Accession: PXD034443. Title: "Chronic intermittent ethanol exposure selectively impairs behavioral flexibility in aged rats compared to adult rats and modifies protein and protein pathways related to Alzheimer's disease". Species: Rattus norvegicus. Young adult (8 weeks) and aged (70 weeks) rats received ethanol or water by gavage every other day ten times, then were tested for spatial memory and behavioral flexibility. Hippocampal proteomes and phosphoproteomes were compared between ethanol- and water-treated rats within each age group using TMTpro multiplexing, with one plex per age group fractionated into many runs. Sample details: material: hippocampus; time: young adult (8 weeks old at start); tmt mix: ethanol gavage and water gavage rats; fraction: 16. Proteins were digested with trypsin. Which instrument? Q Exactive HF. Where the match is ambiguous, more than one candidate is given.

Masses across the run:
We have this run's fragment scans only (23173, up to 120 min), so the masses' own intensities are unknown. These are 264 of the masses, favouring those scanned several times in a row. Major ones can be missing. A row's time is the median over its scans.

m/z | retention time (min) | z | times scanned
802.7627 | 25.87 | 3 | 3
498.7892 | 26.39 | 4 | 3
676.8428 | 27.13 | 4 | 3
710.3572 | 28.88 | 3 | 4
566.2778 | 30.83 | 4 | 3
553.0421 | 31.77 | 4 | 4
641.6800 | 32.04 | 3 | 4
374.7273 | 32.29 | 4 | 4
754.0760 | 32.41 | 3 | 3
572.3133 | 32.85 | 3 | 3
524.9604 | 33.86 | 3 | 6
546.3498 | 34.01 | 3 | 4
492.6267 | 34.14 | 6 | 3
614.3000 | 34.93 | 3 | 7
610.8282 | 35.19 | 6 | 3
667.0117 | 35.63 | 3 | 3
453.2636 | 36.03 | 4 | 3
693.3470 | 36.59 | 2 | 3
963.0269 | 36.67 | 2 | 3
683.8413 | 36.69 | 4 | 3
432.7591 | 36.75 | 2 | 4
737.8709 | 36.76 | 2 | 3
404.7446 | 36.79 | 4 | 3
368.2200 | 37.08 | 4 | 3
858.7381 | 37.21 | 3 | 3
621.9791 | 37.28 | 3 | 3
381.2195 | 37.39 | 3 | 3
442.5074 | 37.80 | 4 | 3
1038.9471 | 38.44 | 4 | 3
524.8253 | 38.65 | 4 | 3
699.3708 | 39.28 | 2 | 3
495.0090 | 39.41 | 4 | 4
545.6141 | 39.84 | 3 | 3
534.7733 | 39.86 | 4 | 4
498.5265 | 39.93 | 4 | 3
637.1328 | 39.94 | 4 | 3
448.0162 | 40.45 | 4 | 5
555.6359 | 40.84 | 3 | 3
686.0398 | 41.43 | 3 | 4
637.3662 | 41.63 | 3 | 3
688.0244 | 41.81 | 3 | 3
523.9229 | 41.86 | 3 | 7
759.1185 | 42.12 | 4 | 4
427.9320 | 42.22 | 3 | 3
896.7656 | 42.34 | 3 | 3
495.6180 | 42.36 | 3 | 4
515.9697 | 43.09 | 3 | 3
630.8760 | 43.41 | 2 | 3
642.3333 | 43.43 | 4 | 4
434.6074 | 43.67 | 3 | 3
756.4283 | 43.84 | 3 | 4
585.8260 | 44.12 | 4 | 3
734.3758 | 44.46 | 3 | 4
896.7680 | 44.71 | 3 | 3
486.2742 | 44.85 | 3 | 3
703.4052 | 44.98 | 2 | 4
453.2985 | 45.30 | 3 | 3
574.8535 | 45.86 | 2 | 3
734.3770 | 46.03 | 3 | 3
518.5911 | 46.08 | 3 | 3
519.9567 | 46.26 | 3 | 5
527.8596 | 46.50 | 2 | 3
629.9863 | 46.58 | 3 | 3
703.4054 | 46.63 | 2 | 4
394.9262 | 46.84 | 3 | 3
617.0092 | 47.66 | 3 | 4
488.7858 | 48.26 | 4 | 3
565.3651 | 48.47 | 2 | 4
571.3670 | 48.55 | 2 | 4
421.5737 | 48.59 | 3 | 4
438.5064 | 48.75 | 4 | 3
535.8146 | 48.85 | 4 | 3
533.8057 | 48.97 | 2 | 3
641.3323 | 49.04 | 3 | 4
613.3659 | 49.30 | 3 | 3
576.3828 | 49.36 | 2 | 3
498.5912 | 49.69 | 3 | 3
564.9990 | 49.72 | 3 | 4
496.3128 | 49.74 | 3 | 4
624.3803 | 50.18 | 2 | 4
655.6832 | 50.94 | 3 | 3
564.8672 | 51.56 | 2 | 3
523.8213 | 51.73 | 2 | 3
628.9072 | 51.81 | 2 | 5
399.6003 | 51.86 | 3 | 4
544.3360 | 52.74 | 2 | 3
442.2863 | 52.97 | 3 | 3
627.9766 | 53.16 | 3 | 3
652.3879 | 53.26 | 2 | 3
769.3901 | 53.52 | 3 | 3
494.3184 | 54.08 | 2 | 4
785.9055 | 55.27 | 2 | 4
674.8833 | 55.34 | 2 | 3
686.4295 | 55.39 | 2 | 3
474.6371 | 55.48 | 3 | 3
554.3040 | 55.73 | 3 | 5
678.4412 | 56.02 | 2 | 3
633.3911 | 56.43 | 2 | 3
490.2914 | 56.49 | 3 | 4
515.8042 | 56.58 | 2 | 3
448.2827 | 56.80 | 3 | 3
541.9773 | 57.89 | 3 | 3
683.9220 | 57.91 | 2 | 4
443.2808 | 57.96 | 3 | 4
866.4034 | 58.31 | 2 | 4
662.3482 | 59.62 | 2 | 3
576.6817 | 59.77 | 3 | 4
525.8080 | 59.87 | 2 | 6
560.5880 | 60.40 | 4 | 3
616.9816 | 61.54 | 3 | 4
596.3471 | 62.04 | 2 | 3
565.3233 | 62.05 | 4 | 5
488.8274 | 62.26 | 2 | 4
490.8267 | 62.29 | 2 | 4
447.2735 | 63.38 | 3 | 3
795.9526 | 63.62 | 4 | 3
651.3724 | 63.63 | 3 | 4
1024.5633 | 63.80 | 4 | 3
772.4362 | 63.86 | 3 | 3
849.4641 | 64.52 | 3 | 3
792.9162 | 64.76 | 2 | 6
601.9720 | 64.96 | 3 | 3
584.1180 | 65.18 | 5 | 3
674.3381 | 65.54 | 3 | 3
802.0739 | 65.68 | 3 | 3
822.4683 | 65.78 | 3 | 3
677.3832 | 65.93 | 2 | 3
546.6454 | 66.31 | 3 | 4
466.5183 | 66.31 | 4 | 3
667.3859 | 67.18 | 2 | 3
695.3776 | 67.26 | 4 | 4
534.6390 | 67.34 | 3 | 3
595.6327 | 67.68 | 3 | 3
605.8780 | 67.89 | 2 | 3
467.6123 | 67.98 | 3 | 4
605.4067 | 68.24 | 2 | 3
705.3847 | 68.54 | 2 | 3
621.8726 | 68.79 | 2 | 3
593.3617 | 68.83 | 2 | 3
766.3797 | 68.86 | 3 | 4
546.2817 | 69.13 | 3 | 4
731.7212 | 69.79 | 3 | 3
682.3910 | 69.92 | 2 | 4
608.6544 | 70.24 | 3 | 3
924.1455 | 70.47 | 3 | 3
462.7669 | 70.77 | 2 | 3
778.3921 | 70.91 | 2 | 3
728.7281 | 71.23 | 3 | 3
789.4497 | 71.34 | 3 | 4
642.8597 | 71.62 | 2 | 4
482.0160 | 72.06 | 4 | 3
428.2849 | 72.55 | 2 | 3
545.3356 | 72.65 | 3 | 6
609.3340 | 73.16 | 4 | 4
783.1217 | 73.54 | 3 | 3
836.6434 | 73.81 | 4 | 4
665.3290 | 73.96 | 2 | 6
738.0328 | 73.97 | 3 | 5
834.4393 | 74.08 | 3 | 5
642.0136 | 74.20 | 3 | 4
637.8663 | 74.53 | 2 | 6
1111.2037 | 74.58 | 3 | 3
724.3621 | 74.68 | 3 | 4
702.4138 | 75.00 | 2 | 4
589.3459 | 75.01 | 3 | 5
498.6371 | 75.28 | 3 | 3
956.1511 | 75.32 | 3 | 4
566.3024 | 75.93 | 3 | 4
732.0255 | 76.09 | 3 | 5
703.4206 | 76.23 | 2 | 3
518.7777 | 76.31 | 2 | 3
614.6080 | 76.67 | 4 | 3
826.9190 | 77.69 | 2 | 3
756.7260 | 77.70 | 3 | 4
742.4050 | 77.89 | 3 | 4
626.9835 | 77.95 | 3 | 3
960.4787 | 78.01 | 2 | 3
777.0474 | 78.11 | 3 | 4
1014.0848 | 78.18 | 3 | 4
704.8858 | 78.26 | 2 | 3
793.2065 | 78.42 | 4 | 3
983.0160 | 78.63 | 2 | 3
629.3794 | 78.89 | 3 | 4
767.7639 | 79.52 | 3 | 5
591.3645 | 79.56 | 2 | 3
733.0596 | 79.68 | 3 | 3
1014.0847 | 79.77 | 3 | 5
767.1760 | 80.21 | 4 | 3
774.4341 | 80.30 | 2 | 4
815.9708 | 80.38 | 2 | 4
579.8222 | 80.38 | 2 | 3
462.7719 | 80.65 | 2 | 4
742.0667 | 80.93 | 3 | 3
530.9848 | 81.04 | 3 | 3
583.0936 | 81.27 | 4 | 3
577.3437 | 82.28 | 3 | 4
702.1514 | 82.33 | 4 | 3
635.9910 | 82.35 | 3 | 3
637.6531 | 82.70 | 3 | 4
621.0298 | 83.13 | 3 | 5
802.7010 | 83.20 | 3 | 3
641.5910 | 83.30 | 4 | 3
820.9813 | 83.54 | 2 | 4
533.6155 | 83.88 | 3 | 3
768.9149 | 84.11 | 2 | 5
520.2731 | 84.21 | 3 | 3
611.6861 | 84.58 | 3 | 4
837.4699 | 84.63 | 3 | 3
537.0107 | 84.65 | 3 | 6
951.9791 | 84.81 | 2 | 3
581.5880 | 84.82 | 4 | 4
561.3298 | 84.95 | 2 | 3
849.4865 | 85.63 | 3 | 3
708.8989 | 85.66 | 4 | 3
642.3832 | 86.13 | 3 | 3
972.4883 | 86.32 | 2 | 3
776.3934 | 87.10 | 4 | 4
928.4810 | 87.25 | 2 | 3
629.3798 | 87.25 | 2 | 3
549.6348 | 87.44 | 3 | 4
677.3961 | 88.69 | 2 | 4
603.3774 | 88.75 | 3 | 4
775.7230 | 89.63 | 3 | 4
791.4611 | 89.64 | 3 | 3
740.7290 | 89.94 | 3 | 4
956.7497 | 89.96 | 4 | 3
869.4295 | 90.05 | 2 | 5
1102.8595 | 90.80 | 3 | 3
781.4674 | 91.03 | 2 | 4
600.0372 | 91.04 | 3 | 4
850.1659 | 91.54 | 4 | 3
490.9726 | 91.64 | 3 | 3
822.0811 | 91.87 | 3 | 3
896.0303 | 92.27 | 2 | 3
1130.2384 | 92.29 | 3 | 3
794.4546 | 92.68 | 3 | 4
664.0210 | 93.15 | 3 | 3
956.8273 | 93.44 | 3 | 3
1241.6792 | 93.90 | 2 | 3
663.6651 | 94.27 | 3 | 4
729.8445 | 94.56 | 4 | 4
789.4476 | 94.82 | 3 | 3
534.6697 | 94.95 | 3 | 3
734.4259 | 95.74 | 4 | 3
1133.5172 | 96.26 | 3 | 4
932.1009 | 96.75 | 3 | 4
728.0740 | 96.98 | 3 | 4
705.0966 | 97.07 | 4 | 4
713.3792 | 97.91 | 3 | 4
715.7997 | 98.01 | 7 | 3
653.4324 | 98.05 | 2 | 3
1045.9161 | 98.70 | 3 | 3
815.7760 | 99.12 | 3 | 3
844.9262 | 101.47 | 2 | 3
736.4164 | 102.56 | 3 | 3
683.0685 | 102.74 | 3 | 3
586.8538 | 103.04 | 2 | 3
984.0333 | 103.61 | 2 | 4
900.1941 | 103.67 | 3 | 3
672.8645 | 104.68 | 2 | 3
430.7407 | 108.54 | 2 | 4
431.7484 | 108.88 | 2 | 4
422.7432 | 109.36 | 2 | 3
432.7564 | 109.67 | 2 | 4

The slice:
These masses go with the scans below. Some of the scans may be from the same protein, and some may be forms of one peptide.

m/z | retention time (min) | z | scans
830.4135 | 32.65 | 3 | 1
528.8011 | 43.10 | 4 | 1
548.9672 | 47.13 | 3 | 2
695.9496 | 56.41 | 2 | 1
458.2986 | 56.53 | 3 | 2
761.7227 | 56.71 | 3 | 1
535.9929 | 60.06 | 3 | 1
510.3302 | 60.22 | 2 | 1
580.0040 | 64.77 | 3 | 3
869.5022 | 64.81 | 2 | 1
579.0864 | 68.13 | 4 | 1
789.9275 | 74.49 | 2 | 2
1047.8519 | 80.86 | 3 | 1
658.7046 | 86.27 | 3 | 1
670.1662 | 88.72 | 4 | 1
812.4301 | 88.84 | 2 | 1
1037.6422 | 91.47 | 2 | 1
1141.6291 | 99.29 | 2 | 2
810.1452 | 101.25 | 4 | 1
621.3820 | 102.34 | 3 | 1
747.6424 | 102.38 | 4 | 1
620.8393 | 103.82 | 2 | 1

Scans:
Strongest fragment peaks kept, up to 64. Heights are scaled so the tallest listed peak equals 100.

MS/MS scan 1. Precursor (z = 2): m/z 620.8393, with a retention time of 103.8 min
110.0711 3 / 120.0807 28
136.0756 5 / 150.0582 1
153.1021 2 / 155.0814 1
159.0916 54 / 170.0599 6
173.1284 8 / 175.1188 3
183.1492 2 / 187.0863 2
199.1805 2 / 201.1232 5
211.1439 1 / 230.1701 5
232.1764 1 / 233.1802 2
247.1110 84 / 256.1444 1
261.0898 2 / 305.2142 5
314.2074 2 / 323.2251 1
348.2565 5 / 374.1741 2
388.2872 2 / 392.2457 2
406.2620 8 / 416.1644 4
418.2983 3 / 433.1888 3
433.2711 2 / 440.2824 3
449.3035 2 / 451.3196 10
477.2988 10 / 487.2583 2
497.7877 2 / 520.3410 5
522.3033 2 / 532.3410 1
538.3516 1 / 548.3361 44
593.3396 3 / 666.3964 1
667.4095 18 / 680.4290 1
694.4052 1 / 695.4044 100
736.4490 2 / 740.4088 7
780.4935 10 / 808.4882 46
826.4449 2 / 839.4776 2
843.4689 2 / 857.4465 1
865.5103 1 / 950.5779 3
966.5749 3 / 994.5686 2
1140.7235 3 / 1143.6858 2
Candidates:
  (tmtpro)-TAAFIWPM (secure, 99%)
Marked peaks: 120.08 immonium F; 150.06 y1; 159.09 immonium W; 247.11 y2; 305.21 intact tag; 406.26 b1; 433.19 y3; 449.30 a2; 477.30 b2; 520.34 a3; 548.34 b3; 667.41 a4; 695.40 b4; 780.49 a5; 808.49 b5; 966.57 a6; 994.57 b6

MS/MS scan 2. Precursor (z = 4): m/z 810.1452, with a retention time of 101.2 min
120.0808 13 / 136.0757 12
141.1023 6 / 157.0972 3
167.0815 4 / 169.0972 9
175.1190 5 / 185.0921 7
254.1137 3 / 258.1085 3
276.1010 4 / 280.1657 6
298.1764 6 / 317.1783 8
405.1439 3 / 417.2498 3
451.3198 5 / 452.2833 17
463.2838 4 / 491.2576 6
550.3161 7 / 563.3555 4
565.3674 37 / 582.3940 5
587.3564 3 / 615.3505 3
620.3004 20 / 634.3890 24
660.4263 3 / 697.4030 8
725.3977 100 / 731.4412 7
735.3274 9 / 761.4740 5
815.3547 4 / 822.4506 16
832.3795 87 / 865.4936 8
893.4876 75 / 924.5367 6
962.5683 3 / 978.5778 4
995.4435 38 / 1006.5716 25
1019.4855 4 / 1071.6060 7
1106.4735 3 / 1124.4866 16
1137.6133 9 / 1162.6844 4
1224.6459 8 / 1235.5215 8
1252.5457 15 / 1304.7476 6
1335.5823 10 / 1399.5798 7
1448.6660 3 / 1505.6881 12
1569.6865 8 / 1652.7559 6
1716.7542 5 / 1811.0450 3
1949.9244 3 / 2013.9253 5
Candidates:
  (tmtpro)-FLC(cam)PAIMSPSLFGLM(ox)QEYPDEQTSR (secure, 99%)
Marked peaks: 120.08 immonium F; 136.08 immonium Y; 141.10 internal-PA-CO; 157.10 internal-SP-CO; 167.08 internal-SP-H2O; 169.10 internal-PA; 175.12 y1; 185.09 internal-SP; 258.11 internal-QE; 276.10 internal-M(ox)Q; 280.17 internal-PSL-H2O; 298.18 internal-PSL; 405.14 internal-M(ox)QE; 452.28 b1; 491.26 y4; 565.37 b2; 615.35 internal-PSLFGL; 620.30 y5; 697.40 a3; 725.40 b3; 735.33 y6; 815.35 y7-NH3; 822.45 b4; 832.38 y7; 865.49 a5; 893.49 b5; 978.58 a6; 995.44 y8; 1006.57 b6; 1106.47 y9-H2O; 1124.49 y9; 1137.61 b7; 1224.65 b8; 1235.52 y10-NH3; 1252.55 y10; 1335.58 y11-CH4SO; 1399.58 y11; 1448.67 y12-CH4SO; 1505.69 y13-CH4SO; 1569.69 y13; 1652.76 y14-CH4SO; 1716.75 y14; 1949.92 y17-CH4SO; 2013.93 y17

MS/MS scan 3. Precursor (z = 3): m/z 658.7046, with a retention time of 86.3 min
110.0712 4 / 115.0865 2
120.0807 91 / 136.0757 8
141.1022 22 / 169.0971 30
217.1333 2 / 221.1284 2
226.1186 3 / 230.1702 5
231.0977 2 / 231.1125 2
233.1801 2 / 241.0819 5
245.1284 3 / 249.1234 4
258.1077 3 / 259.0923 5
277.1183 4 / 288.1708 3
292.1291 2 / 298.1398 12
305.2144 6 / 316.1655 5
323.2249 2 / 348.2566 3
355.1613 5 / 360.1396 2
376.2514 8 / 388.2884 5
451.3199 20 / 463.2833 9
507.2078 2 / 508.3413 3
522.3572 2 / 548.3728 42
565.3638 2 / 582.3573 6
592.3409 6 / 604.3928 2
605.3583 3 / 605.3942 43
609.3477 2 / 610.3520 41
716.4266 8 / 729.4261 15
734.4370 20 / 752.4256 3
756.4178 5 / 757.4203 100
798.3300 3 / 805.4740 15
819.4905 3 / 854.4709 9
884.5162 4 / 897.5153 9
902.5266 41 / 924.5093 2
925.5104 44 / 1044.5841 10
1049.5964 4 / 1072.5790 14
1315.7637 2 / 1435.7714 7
Candidates:
  (tmtpro)-ASFFPAFPAEGPK(tmtpro) (secure, 99%)
Marked peaks: 120.08 immonium F; 141.10 internal-PA-CO; 169.10 internal-PA; 217.13 internal-FP-CO; 245.13 internal-FP; 258.11 internal-AEG; 298.14 internal-PAE; 305.21 intact tag; 316.17 internal-FPA; 348.26 a1; 355.16 internal-PAEG; 376.25 b1; 451.32 y1; 463.28 b2; 548.37 y2; 582.36 a3; 592.34 b3-H2O; 605.39 y3; 609.35 y9^2+; 610.35 b3; 716.43 y4-H2O; 729.43 a4; 734.44 y4; 756.42 y11^2+; 757.42 b4; 805.47 y5; 854.47 b5; 884.52 y6-H2O; 897.52 a6; 902.53 y6; 925.51 b6; 1044.58 a7; 1049.60 y7; 1072.58 b7

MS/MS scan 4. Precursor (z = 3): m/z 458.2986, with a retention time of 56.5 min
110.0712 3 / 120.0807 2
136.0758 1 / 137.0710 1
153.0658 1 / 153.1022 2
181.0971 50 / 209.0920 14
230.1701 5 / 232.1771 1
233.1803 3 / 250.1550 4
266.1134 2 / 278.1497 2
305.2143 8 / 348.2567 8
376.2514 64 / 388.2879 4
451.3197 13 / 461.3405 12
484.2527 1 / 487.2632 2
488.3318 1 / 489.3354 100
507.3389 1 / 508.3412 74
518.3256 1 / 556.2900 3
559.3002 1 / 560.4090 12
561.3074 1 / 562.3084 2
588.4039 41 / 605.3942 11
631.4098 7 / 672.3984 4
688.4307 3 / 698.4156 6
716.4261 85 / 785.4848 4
Candidates:
  (tmtpro)-ALVPT(-h2o)PGK(tmtpro) (probable, 90%)
Marked peaks: 153.10 internal-PT(-h2o)-CO; 181.10 internal-PT(-h2o); 278.15 internal-PT(-h2o)P; 305.21 intact tag; 348.26 a1; 376.25 b1; 451.32 y1; 461.34 a2; 489.34 b2; 508.34 y2; 560.41 a3; 588.40 b3; 605.39 y3; 688.43 y4; 785.48 y5

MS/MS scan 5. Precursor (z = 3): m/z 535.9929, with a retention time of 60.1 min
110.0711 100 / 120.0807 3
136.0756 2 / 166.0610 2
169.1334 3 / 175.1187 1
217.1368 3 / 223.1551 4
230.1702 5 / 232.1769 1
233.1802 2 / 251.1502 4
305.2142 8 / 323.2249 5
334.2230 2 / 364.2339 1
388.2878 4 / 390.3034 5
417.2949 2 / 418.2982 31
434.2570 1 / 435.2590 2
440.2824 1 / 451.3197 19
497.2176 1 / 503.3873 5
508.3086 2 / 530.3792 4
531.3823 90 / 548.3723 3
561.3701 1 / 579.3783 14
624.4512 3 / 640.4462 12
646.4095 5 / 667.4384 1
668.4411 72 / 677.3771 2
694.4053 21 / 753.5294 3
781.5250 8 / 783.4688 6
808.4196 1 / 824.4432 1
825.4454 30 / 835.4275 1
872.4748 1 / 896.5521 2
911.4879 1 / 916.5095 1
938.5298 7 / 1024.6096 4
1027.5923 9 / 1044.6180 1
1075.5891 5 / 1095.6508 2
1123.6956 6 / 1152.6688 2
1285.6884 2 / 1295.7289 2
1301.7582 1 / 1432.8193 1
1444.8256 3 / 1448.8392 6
Candidates:
  (tmtpro)-LIHIMDQK(tmtpro) (secure, 99%)
Marked peaks: 110.07 immonium H; 223.16 internal-IH-CO; 251.15 internal-IH; 305.21 intact tag; 364.23 internal-IHI; 390.30 a1; 418.30 b1; 451.32 y1; 497.22 internal-HIMD; 503.39 a2; 531.38 b2; 561.37 y2-H2O; 579.38 y2; 640.45 a3; 668.44 b3; 677.38 y3-NH3; 694.41 y3; 753.53 a4; 781.53 b4; 808.42 y4-NH3; 825.45 y4; 938.53 y5; 1027.59 b6; 1075.59 y6

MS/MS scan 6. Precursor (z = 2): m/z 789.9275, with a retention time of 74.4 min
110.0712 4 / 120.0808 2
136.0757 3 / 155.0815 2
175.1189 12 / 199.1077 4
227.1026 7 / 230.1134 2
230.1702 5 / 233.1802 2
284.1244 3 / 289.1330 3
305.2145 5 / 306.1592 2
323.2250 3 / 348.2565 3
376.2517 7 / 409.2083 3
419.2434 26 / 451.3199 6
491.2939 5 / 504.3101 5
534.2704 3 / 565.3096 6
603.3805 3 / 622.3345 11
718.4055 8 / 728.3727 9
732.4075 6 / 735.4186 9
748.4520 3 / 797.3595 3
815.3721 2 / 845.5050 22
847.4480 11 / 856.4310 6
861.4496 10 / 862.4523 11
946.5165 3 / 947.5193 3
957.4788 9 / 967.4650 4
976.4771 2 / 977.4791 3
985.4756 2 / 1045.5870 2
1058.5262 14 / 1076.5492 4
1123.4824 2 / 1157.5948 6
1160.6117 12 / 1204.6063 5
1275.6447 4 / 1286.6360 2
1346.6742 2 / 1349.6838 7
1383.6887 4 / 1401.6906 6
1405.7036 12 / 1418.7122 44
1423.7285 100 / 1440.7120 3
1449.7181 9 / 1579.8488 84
Candidates:
  (tmtpro)-AQVDEVVDIMR (secure, 99%)
Marked peaks: 175.12 y1; 289.13 y2-NH3; 305.21 intact tag; 306.16 y2; 348.26 a1; 376.25 b1; 419.24 y3; 504.31 b2; 534.27 y4; 603.38 b3; 718.41 b4; 732.41 y6; 847.45 b5; 861.45 y7; 946.52 b6; 947.52 b6 13C; 976.48 y8; 1045.59 b7; 1058.53 y9-NH3; 1160.61 b8

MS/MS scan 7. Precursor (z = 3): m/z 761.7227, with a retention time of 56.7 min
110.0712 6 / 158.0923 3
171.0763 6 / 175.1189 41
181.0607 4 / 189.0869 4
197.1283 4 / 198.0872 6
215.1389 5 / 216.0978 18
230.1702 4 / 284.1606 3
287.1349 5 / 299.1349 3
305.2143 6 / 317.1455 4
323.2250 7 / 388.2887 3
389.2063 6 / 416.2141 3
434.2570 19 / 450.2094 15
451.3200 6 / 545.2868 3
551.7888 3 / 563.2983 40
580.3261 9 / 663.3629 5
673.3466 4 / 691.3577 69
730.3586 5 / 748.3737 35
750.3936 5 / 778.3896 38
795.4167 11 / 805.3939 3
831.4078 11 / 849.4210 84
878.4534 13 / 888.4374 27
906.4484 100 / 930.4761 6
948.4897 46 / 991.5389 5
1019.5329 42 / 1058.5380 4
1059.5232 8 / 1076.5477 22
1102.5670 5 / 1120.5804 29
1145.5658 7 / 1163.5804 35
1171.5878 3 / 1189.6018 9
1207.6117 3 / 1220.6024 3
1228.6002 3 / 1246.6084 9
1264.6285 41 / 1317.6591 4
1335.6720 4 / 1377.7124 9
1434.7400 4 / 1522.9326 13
Candidates:
  (tmtpro)-EEQSQITSQVTGQIGW(diox)R (uncertain, 60%)
Marked peaks: 158.09 y1-NH3; 171.08 internal-TS-H2O; 175.12 y1; 189.09 internal-TS; 197.13 internal-IT-H2O; 198.09 internal-QS-H2O; 215.14 internal-IT; 216.10 internal-QS; 287.13 internal-TGQ; 299.13 internal-TSQ-H2O; 305.21 intact tag; 317.15 internal-TSQ; 416.21 internal-TSQV; 434.26 b1; 450.21 y3; 545.29 b2-H2O; 563.30 b2; 663.36 a3; 673.35 b3-H2O; 691.36 b3; 748.37 y6; 750.39 a4; 778.39 b4; 831.41 y7-H2O; 849.42 y7; 878.45 a5; 888.44 b5-H2O; 906.45 b5; 930.48 y8-H2O; 948.49 y8; 991.54 a6; 1019.53 b6; 1058.54 y9-H2O; 1059.52 y9-NH3; 1076.55 y9; 1102.57 b7-H2O; 1120.58 b7; 1145.57 y10-H2O; 1163.58 y10; 1189.60 b8-H2O; 1207.61 b8; 1246.61 y11-H2O; 1264.63 y11; 1317.66 b9-H2O; 1335.67 b9; 1377.71 y12; 1434.74 b10

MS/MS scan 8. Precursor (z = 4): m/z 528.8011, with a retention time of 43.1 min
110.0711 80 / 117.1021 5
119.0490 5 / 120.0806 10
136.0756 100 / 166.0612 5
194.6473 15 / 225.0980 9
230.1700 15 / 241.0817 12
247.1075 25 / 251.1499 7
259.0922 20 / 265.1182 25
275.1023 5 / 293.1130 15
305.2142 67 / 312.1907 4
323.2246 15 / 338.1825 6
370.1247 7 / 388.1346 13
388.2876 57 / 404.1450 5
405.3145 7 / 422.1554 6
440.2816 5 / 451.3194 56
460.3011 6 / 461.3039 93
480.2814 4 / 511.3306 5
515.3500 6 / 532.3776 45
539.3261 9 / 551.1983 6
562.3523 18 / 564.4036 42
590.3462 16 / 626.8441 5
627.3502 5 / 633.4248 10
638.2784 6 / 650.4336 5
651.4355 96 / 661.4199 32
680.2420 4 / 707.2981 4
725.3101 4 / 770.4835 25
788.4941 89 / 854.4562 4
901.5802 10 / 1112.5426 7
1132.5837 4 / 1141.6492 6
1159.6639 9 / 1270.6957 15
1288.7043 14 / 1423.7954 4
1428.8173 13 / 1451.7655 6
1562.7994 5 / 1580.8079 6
Candidates:
  VK(tmtpro)EYEEEIHSLK(tmtpro) (secure, 99%)
Marked peaks: 110.07 immonium H; 136.08 immonium Y; 225.10 internal-HS; 241.08 internal-EE-H2O; 251.15 internal-IH; 259.09 internal-EE; 265.12 internal-EY-CO; 275.10 internal-EY-H2O; 293.11 internal-EY; 305.21 intact tag; 338.18 internal-IHS; 370.12 internal-EEE-H2O; 388.13 internal-EEE; 404.15 internal-EYE-H2O; 422.16 internal-EYE; 451.32 y1; 515.35 b2-NH3; 532.38 b2; 551.20 internal-EYEE; 562.35 internal-K(tmtpro)E; 564.40 y2; 633.42 a3; 651.44 y3; 661.42 b3; 770.48 y4-H2O; 788.49 y4; 854.46 internal-K(tmtpro)EYE; 901.58 y5; 1141.65 y7-H2O; 1159.66 y7; 1270.70 y8-H2O; 1288.70 y8; 1451.77 y9; 1562.80 y10-H2O; 1580.81 y10

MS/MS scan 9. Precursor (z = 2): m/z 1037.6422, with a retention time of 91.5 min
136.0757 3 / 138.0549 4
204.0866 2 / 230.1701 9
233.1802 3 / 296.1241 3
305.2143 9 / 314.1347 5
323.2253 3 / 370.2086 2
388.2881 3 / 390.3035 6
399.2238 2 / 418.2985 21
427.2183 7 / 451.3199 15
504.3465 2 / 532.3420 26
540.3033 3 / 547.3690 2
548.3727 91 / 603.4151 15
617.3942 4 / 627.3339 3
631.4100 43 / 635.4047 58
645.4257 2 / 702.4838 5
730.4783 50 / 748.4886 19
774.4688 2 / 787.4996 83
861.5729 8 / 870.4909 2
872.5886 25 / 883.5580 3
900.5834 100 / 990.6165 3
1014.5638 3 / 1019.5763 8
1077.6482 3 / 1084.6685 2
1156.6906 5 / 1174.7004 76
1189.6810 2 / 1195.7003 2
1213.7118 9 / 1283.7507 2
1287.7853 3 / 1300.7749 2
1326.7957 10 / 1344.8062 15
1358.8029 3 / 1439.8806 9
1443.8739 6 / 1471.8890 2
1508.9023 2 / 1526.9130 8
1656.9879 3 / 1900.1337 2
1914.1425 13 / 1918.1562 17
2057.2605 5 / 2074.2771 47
Candidates:
  (tmtpro)-LNVVGIPSEIISPK(tmtpro) (secure, 99%)
Marked peaks: 296.12 internal-PSE-H2O; 305.21 intact tag; 314.13 internal-PSE; 370.21 internal-NVVG; 390.30 a1; 418.30 b1; 427.22 internal-IPSE; 451.32 y1; 504.35 a2; 532.34 b2; 540.30 internal-PSEII; 548.37 y2; 603.42 a3; 617.39 y3-H2O; 627.33 internal-PSEIIS; 631.41 b3; 635.40 y3; 702.48 a4; 730.48 b4; 748.49 y4; 787.50 b5; 861.57 y5; 872.59 a6; 883.56 b6-NH3; 900.58 b6; 990.62 y6; 1077.65 y7; 1084.67 b8; 1156.69 y8-H2O; 1174.70 y8; 1195.70 b9-H2O; 1213.71 b9; 1287.79 y9; 1326.80 b10; 1344.81 y10; 1439.88 b11; 1443.87 y11; 1508.90 b12-H2O; 1526.91 b12; 1656.99 y13; 2074.28 p

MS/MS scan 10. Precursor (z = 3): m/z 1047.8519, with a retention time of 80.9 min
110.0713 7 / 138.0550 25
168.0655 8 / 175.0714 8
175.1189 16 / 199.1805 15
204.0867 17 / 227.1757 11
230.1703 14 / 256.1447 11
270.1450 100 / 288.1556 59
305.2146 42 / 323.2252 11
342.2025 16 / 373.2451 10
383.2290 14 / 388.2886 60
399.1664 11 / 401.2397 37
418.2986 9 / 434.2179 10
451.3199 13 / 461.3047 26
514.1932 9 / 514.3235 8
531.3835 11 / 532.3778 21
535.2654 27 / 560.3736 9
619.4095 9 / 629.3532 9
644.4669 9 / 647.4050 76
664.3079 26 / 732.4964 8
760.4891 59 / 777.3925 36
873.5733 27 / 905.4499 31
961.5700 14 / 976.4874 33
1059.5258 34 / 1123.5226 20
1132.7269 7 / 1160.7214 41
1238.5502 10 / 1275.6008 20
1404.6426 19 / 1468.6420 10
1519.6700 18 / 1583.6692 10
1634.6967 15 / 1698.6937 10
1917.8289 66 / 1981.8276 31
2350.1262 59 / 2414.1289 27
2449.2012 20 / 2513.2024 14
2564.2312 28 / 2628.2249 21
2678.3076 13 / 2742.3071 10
Candidates:
  SSILLDVK(tmtpro)PWDDETDM(ox)AQLETC(cam)VR (secure, 99%)
Marked peaks: 175.07 b2; 175.12 y1; 199.18 internal-IL-CO; 227.18 internal-IL; 270.15 b3-H2O; 288.16 b3; 305.21 intact tag; 342.20 internal-LLD; 373.25 a4; 383.23 b4-H2O; 399.17 internal-PWD; 401.24 b4; 434.22 y3; 514.19 internal-PWDD; 514.32 b5; 532.38 internal-VK(tmtpro); 535.27 y4; 629.35 b6; 647.41 internal-DVK(tmtpro); 664.31 y5; 760.49 internal-LDVK(tmtpro); 777.39 y6; 905.45 y7; 976.49 y8; 1059.53 y9-CH4SO; 1123.52 y9; 1132.73 a8; 1160.72 b8; 1238.55 y10; 1275.60 y11-CH4SO; 1404.64 y12-CH4SO; 1468.64 y12; 1519.67 y13-CH4SO; 1583.67 y13; 1634.70 y14-CH4SO; 1698.69 y14; 1917.83 y16-CH4SO; 1981.83 y16; 2350.13 y17-CH4SO; 2414.13 y17; 2449.20 y18-CH4SO; 2513.20 y18; 2564.23 y19-CH4SO; 2628.22 y19

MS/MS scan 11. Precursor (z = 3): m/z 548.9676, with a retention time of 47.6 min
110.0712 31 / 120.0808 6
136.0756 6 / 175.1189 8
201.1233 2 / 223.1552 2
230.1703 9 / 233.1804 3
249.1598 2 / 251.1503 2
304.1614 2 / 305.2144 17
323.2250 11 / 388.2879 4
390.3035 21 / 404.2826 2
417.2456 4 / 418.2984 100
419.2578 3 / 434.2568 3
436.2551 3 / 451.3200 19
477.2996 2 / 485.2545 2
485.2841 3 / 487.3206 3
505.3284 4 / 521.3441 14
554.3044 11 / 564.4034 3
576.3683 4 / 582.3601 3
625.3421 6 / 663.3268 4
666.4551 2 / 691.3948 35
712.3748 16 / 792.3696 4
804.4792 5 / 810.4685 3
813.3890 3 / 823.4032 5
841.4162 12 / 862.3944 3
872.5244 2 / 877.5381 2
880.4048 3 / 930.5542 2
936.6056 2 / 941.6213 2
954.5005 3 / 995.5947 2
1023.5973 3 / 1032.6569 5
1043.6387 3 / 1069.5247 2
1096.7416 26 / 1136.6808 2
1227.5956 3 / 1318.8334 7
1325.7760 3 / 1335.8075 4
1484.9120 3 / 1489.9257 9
Candidates:
  (tmtpro)-LSADIESAHIER (secure, 99%)
Marked peaks: 110.07 immonium H; 175.12 y1; 223.16 internal-HI-CO; 251.15 internal-HI; 304.16 y2; 305.21 intact tag; 390.30 a1; 417.25 y3; 418.30 b1; 487.32 b2-H2O; 505.33 b2; 554.30 y4; 576.37 b3; 625.34 y5; 691.39 b4; 712.37 y6; 804.48 b5; 823.40 y7-H2O; 841.42 y7; 954.50 y8; 1069.52 y9; 1227.60 y11

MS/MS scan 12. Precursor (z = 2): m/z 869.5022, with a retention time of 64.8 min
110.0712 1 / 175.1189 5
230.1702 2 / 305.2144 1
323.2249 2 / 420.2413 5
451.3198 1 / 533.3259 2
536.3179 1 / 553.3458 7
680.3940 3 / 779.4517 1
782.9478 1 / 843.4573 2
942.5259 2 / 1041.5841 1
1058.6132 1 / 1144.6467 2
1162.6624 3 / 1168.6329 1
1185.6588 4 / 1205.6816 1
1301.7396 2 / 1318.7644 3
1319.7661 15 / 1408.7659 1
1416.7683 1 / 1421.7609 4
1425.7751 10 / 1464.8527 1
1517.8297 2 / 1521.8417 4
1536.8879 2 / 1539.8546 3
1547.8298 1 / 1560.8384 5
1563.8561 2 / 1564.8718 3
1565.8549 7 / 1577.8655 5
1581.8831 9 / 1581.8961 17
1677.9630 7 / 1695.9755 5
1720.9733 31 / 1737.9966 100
Candidates:
  (tmtpro)-DLFYVSRPPLAR (secure, 99%)
Marked peaks: 175.12 y1; 305.21 intact tag; 420.24 b1; 533.33 b2; 536.32 y5-NH3; 553.35 y5; 680.39 b3; 779.45 y7-NH3; 843.46 b4; 942.53 b5; 1041.58 y9-NH3; 1058.61 y9; 1168.63 b7-NH3; 1185.66 b7; 1205.68 y10; 1301.74 y11-NH3; 1318.76 y11; 1738.00 p

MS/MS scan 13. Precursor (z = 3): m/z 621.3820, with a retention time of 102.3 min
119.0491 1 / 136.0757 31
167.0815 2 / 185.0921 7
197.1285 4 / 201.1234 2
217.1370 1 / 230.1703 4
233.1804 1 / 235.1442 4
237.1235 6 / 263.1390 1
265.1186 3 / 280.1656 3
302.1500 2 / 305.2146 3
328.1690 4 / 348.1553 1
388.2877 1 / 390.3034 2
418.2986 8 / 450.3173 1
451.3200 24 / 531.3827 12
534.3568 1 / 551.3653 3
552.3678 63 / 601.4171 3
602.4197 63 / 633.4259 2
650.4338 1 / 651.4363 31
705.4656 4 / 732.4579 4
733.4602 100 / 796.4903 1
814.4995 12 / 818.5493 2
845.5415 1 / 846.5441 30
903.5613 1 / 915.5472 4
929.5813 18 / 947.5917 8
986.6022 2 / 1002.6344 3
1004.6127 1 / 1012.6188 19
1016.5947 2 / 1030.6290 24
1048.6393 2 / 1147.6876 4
Candidates:
  (tmtpro)-LLAMLTTYVTK(tmtpro) (secure, 99%)
Marked peaks: 136.08 immonium Y; 201.12 internal-VT; 235.14 internal-YV-CO; 237.12 internal-TY-CO; 263.14 internal-YV; 265.12 internal-TY; 305.21 intact tag; 390.30 a1; 418.30 b1; 451.32 y1; 531.38 b2; 534.36 y2-H2O; 552.37 y2; 602.42 b3; 633.43 y3-H2O; 651.44 y3; 705.47 a4; 733.46 b4; 796.49 y4-H2O; 814.50 y4; 818.55 a5; 846.54 b5; 915.55 y5; 929.58 b6-H2O; 947.59 b6; 1016.59 y6; 1030.63 b7-H2O; 1048.64 b7

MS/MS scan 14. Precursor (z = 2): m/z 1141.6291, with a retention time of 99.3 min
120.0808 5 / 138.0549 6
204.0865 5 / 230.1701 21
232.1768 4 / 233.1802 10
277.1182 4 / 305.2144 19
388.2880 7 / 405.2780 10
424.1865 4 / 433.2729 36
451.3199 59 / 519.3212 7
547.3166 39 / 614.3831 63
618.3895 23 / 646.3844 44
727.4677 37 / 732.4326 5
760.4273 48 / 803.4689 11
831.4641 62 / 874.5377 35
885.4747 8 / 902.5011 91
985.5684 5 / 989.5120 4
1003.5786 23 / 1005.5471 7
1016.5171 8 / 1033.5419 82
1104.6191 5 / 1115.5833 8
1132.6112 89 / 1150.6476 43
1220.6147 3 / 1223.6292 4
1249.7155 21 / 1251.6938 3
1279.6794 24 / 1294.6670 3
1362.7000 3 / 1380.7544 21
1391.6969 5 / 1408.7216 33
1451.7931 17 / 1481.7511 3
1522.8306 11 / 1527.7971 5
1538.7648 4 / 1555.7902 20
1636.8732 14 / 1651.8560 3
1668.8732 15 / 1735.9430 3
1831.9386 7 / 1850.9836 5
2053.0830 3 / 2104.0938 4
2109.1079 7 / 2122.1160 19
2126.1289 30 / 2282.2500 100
Candidates:
  (tmtpro)-QNVNAAMVFEFLYK(tmtpro) (secure, 99%)
Marked peaks: 120.08 immonium F; 277.12 internal-FE; 305.21 intact tag; 405.28 a1; 424.19 internal-FEF; 433.27 b1; 451.32 y1; 519.32 a2; 547.32 b2; 614.38 y2; 618.39 a3; 646.38 b3; 727.47 y3; 732.43 a4; 760.43 b4; 803.47 a5; 831.46 b5; 874.54 y4; 885.47 b6-NH3; 902.50 b6; 985.57 y5-H2O; 1003.58 y5; 1005.55 a7; 1016.52 b7-NH3; 1033.54 b7; 1104.62 a8; 1115.58 b8-NH3; 1132.61 b8; 1150.65 y6; 1249.72 y7; 1279.68 b9; 1380.75 y8; 1391.70 b10-NH3; 1408.72 b10; 1451.79 y9; 1522.83 y10; 1527.80 a11; 1538.76 b11-NH3; 1555.79 b11; 1636.87 y11; 1651.86 b12-NH3; 1668.87 b12; 1735.94 y12; 1831.94 b13; 2282.25 p

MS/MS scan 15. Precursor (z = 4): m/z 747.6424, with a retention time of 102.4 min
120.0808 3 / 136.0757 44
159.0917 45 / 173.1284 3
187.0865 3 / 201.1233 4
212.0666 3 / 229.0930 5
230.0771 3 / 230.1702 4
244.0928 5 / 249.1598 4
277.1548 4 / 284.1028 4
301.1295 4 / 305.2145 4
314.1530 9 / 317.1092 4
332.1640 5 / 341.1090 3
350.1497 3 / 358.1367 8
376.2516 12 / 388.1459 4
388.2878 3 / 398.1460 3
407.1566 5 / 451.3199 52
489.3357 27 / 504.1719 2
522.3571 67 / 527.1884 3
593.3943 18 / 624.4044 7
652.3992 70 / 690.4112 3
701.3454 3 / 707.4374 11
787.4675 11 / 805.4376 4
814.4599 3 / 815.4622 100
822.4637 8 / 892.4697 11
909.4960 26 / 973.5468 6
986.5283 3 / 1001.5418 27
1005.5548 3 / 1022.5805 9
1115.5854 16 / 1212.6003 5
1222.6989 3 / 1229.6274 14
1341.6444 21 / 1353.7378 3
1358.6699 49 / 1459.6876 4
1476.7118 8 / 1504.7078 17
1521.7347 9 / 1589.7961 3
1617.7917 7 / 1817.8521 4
Candidates:
  (tmtpro)-ALYYWNNEYIMSLISDNAAK(tmtpro) (secure, 99%)
Marked peaks: 136.08 immonium Y; 159.09 immonium W; 173.13 internal-SL-CO; 201.12 internal-SL; 229.09 internal-NN; 230.08 internal-DN; 244.09 internal-NE; 249.16 internal-LY-CO; 277.15 internal-LY; 301.13 internal-WN; 305.21 intact tag; 314.15 internal-IMS-H2O; 317.11 internal-SDN; 332.16 internal-IMS; 350.15 internal-YW; 358.14 internal-NNE; 376.25 b1; 388.15 internal-SDNA; 407.16 internal-NEY; 451.32 y1; 489.34 b2; 522.36 y2; 593.39 y3; 624.40 a3; 652.40 b3; 690.41 y4-NH3; 707.44 y4; 787.47 a4; 805.44 y5-NH3; 815.46 b4; 822.46 y5; 892.47 y6-NH3; 909.50 y6; 973.55 a5; 1001.54 b5; 1005.55 y7-NH3; 1022.58 y7; 1115.59 b6; 1212.60 b7-NH3; 1222.70 y9; 1229.63 b7; 1341.64 b8-NH3; 1353.74 y10; 1358.67 b8; 1504.71 b9-NH3; 1521.73 b9; 1617.79 b10-NH3

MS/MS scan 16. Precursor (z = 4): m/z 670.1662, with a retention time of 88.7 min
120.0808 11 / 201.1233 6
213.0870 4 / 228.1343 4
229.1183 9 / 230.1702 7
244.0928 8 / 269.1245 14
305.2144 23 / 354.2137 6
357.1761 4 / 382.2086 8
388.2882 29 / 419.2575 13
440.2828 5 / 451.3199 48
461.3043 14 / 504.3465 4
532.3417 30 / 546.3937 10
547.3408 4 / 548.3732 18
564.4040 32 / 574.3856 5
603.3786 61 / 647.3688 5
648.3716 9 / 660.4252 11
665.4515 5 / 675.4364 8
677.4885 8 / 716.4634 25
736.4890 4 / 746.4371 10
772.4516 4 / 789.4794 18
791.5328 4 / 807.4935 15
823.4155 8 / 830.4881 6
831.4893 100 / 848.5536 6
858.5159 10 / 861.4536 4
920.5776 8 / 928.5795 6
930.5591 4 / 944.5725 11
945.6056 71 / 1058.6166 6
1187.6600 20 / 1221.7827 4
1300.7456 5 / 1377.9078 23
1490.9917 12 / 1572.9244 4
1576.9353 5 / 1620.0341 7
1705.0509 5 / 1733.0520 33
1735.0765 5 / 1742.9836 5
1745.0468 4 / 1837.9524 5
Candidates:
  (tmtpro)-NLALDINELK(tmtpro)PGNLLK(tmtpro) (secure, 99%)
Marked peaks: 201.12 internal-LD-CO; 228.13 internal-IN; 229.12 internal-LD; 244.09 internal-NE; 269.12 internal-PGN; 305.21 intact tag; 357.18 internal-INE; 382.21 internal-PGNL; 419.26 b1; 451.32 y1; 504.35 a2; 532.34 b2; 546.39 y2-H2O; 564.40 y2; 603.38 b3; 675.44 internal-ELK(tmtpro); 677.49 y3; 716.46 b4; 789.48 internal-NELK(tmtpro); 791.53 y4; 831.49 b5; 848.55 y5; 858.52 b10-NH3^2+; 928.58 y6-NH3; 944.57 b6; 945.61 y6; 1058.62 b7; 1187.66 b8; 1300.75 b9; 1377.91 y7; 1490.99 y8; 1620.03 y9; 1705.05 a10; 1733.05 b10

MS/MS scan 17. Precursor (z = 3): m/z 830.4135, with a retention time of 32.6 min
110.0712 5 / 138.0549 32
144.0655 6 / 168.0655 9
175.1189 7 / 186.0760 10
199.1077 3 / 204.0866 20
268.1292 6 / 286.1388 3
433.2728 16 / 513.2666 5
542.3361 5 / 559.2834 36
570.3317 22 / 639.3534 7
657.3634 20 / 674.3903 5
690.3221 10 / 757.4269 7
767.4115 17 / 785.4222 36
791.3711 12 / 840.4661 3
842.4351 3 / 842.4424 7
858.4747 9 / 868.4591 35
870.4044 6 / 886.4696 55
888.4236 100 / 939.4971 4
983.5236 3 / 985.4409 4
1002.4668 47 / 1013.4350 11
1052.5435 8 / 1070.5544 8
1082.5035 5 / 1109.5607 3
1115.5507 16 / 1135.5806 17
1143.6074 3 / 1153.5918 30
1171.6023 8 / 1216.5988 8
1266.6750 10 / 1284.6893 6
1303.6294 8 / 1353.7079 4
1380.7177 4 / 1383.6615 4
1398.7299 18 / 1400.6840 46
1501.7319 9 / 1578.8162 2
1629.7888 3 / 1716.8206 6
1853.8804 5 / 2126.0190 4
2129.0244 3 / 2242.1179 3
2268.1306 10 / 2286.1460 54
Candidates:
  (tmtpro)-QHSQTPSTLNPTMPASER, carrying O-linked sugar of composition HexNAc1 (+203.079 Da) at an undetermined site (probable, 90%)
Marked peaks: 110.07 immonium H; 138.05 oxonium HexNAc fragment; 144.07 oxonium HexNAc fragment; 168.07 oxonium HexNAc-2H2O; 175.12 y1; 186.08 oxonium HexNAc-H2O; 199.11 internal-TP; 204.09 oxonium HexNAc; 268.13 internal-TPS-H2O; 286.14 internal-TPS; 433.27 b1; 513.27 internal-PSTLN; 542.34 a2; 559.28 y5; 570.33 b2; 639.35 b3-H2O; 657.36 b3; 690.32 y6; 757.43 a4; 767.41 b4-H2O; 785.42 b4; 791.37 y7; 858.47 a5; 868.46 b5-H2O; 886.47 b5; 888.42 y8; 983.52 b6; 985.44 y9-NH3; 1002.47 y9; 1052.54 b7-H2O; 1070.55 b7; 1115.55 y10; 1143.61 a8; 1153.59 b8-H2O; 1171.60 b8; 1216.60 y11; 1266.68 b9-H2O; 1284.69 b9; 1303.63 y12; 1380.72 b10-H2O; 1383.66 y13-NH3; 1398.73 b10; 1400.68 y13; 1501.73 y14; 1578.82 b12-H2O; 1629.79 y15; 1716.82 y16; 1853.88 y17; 2286.15 Y0

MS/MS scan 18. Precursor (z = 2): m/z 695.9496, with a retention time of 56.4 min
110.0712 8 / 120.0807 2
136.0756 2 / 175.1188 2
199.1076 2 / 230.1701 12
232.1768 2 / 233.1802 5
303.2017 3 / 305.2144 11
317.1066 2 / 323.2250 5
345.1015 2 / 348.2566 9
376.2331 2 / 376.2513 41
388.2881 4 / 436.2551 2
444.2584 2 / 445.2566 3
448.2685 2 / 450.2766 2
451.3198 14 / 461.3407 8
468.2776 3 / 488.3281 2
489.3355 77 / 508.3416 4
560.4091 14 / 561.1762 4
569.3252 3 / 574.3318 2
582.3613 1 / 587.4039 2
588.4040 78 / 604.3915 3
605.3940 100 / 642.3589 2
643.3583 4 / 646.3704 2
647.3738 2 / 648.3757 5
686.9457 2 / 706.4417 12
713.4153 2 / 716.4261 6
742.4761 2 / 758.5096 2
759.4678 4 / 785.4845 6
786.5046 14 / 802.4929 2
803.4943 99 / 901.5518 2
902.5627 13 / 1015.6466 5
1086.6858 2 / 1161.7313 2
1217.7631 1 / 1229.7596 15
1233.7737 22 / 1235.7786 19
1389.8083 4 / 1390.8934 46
Against scan 4, the neutral mass is about 18.01 Da heavier. Recurring here: scan 4's b1, b2, b3, y1, y2 and y3. Shifted by that mass: that scan's y4 to 706.44, y5 to 803.49.
Candidates:
  (tmtpro)-ALVPTPGK(tmtpro) (secure, 99%)
Marked peaks: 199.11 internal-PT; 305.21 intact tag; 348.26 a1; 376.25 b1; 451.32 y1; 461.34 a2; 489.34 b2; 508.34 y2; 560.41 a3; 588.40 b3; 605.39 y3; 686.95 p-H2O^2+; 706.44 y4; 758.51 a5; 785.48 y5-H2O; 786.50 b5; 803.49 y5; 902.56 y6; 1015.65 y7; 1390.89 p

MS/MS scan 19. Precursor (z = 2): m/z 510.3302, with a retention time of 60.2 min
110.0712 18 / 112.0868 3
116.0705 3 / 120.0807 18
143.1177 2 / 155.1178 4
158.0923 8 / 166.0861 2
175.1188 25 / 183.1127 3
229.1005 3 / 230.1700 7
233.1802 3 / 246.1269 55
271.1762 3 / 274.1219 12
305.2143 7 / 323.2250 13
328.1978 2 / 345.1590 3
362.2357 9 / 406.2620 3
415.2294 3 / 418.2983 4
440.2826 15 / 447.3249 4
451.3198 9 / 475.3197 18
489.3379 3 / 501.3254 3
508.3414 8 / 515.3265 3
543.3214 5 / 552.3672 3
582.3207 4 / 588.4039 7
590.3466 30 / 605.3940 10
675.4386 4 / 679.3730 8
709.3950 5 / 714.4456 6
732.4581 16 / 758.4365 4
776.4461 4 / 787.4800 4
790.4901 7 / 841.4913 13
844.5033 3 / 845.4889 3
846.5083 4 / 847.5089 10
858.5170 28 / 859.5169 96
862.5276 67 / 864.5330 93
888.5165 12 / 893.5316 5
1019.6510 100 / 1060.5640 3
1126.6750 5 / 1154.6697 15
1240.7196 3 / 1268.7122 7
Candidates:
  (tmtpro)-GLLSGLR (probable, 90%)
Marked peaks: 112.09 immonium R-NH3; 158.09 y1-NH3; 175.12 y1; 271.18 y2-NH3; 305.21 intact tag; 328.20 y3-NH3; 362.24 b1; 415.23 y4-NH3; 447.32 a2; 475.32 b2; 501.33 p-H2O^2+; 588.40 b3; 675.44 b4; 714.45 b5-H2O; 732.46 b5; 1019.65 p

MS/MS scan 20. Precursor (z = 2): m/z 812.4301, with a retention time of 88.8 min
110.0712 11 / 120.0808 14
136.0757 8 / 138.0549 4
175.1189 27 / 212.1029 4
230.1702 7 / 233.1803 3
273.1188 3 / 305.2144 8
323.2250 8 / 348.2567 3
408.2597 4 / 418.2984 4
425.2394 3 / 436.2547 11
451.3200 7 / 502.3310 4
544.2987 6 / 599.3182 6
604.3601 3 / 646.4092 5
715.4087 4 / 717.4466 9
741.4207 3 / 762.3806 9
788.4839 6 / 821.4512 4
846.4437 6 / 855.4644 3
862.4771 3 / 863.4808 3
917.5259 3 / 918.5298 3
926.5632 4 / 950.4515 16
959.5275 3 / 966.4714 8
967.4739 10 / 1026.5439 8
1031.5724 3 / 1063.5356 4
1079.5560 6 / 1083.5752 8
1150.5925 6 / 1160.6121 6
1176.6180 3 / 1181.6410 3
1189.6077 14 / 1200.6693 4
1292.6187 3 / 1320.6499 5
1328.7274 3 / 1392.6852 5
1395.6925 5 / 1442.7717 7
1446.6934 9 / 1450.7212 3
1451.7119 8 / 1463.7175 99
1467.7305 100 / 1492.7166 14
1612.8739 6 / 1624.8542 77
Candidates:
  (tmtpro)-MYYFGIAALDR (secure, 99%)
Marked peaks: 120.08 immonium F; 136.08 immonium Y; 175.12 y1; 273.12 y2-NH3; 305.21 intact tag; 408.26 a1; 436.25 b1; 599.32 b2; 715.41 y7; 762.38 b3; 862.48 y8; 966.47 b5; 1079.56 b6; 1150.59 b7

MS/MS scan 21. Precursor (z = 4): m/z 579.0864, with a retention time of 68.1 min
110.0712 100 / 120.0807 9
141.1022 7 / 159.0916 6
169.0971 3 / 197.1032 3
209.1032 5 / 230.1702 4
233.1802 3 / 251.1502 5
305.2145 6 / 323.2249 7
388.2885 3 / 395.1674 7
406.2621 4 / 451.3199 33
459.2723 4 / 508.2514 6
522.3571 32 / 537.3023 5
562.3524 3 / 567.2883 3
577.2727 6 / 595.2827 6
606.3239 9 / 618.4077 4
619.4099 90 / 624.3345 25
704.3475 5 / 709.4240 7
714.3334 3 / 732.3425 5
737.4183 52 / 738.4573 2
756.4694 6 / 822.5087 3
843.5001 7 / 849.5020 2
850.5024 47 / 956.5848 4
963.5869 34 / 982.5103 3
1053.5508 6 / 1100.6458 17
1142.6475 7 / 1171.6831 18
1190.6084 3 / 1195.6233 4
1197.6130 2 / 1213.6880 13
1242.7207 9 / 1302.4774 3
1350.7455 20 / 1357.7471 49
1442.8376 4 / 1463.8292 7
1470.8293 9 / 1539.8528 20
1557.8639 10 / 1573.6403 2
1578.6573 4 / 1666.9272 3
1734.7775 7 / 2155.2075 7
Candidates:
  (tmtpro)-TMSLILHAADISHPAK(tmtpro) (secure, 99%)
Marked peaks: 110.07 immonium H; 141.10 internal-PA-CO; 169.10 internal-PA; 209.10 internal-HA; 251.15 internal-LH; 305.21 intact tag; 395.17 internal-HAAD; 406.26 b1; 451.32 y1; 522.36 y2; 537.30 b2; 606.32 b3-H2O; 619.41 y3; 624.33 b3; 709.42 a4; 737.42 b4; 738.46 y4-H2O; 756.47 y4; 822.51 a5; 843.50 y5; 850.50 b5; 956.58 y6; 963.59 b6; 1100.65 b7; 1142.65 y8; 1171.68 b8; 1213.69 y9; 1242.72 b9; 1350.75 y10; 1357.75 b10; 1442.84 a11; 1463.83 y11; 1470.83 b11; 1539.85 b12-H2O; 1557.86 b12

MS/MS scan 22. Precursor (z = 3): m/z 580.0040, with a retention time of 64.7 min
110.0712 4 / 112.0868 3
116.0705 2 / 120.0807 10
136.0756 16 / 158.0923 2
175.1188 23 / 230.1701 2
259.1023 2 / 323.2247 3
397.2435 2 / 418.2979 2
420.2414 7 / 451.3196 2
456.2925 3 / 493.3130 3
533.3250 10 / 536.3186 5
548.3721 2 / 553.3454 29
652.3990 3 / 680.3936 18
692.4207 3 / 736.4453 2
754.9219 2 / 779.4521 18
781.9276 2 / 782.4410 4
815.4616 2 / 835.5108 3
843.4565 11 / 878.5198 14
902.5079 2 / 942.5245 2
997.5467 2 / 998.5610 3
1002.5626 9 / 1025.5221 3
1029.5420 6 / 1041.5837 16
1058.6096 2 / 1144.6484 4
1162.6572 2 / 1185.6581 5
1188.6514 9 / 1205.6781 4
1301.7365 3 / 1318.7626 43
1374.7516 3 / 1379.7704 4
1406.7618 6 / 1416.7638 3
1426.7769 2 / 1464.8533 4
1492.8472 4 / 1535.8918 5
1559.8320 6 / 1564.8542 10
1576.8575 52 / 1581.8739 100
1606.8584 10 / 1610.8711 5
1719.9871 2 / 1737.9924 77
Same neutral mass as scan 12, at another charge and at about the same time. The peaks in common include that scan's b4, b5, b7, y1, y5, y9, y10 and y11.
Candidates:
  (tmtpro)-DLFYVSRPPLAR (secure, 99%)
Marked peaks: 112.09 immonium R-NH3; 120.08 immonium F; 136.08 immonium Y; 158.09 y1-NH3; 175.12 y1; 420.24 b1; 456.29 y4; 533.33 b2; 536.32 y5-NH3; 553.35 y5; 652.40 a3; 680.39 b3; 692.42 y6-NH3; 779.45 y7-NH3; 782.44 b11^2+; 815.46 a4; 843.46 b4; 878.52 y8-NH3; 942.52 b5; 1041.58 y9-NH3; 1058.61 y9; 1185.66 b7; 1188.65 y10-NH3; 1205.68 y10; 1301.74 y11-NH3; 1318.76 y11; 1379.77 b9; 1464.85 a10; 1492.85 b10; 1737.99 p

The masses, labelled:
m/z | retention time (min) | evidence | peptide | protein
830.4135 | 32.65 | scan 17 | (tmtpro)-QHSQTPSTLNPTMPASER, carrying O-linked sugar of composition HexNAc1 (+203.079 Da) at an undetermined site | Syngap1
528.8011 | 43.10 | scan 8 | VK(tmtpro)EYEEEIHSLK(tmtpro) | Syngap1
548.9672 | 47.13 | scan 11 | (tmtpro)-LSADIESAHIER | Syngap1
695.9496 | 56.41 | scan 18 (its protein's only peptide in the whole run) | (tmtpro)-ALVPTPGK(tmtpro) | Ncl (rests on one peptide)
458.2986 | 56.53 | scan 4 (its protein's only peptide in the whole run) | (tmtpro)-ALVPT(-h2o)PGK(tmtpro) | Ncl (rests on one peptide)
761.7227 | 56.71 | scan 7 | (tmtpro)-EEQSQITSQVTGQIGW(diox)R (uncertain) | Ap2m1, if the peptide is right
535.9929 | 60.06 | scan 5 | (tmtpro)-LIHIMDQK(tmtpro) | Ddx42
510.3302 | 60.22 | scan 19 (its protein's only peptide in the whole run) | (tmtpro)-GLLSGLR | Gramd1a (rests on one peptide)
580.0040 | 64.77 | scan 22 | (tmtpro)-DLFYVSRPPLAR | Syngap1
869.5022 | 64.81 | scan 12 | (tmtpro)-DLFYVSRPPLAR | Syngap1
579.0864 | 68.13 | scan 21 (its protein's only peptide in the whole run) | (tmtpro)-TMSLILHAADISHPAK(tmtpro) | Pde1a (rests on one peptide)
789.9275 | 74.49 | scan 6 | (tmtpro)-AQVDEVVDIMR | Vamp2
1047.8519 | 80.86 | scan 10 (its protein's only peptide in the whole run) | SSILLDVK(tmtpro)PWDDETDM(ox)AQLETC(cam)VR | Eef1d (rests on one peptide)
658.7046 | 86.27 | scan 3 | (tmtpro)-ASFFPAFPAEGPK(tmtpro) | Ncor2
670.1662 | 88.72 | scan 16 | (tmtpro)-NLALDINELK(tmtpro)PGNLLK(tmtpro) | Cnot1
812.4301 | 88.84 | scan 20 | (tmtpro)-MYYFGIAALDR | Cnot1
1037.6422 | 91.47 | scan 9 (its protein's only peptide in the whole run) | (tmtpro)-LNVVGIPSEIISPK(tmtpro) | Pdpr (rests on one peptide)
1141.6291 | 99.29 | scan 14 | (tmtpro)-QNVNAAMVFEFLYK(tmtpro) | Ap2m1
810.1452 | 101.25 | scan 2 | (tmtpro)-FLC(cam)PAIMSPSLFGLM(ox)QEYPDEQTSR | Syngap1
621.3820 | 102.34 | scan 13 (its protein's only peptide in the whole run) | (tmtpro)-LLAMLTTYVTK(tmtpro) | C1h19orf12 (rests on one peptide)
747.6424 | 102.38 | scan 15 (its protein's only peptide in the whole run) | (tmtpro)-ALYYWNNEYIMSLISDNAAK(tmtpro) | Ppp2r5c (rests on one peptide)
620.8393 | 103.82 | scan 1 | (tmtpro)-TAAFIWPM | Ddx42

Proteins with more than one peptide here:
- Scans 1 and 5: 2 peptides of ATP-dependent RNA helicase DDX42 (Ddx42, A0A8I5ZLP6). These scans cover residues 358-373 of its 983 residues.
- Scans 2, 8, 11, 12, 17 and 22: 5 peptides of Ras/Rap GTPase-activating protein SynGAP (Syngap1, Q9QUH6). These scans cover residues 597-621, 804-815, 1136-1153, 1164-1175 and 1195-1206 of its 1308 residues.
- Scans 16 and 20: 2 peptides of CCR4-NOT transcription complex, subunit 1 (Cnot1, G3V7M0). These scans cover residues 950-960 and 1289-1304 of its 2376 residues.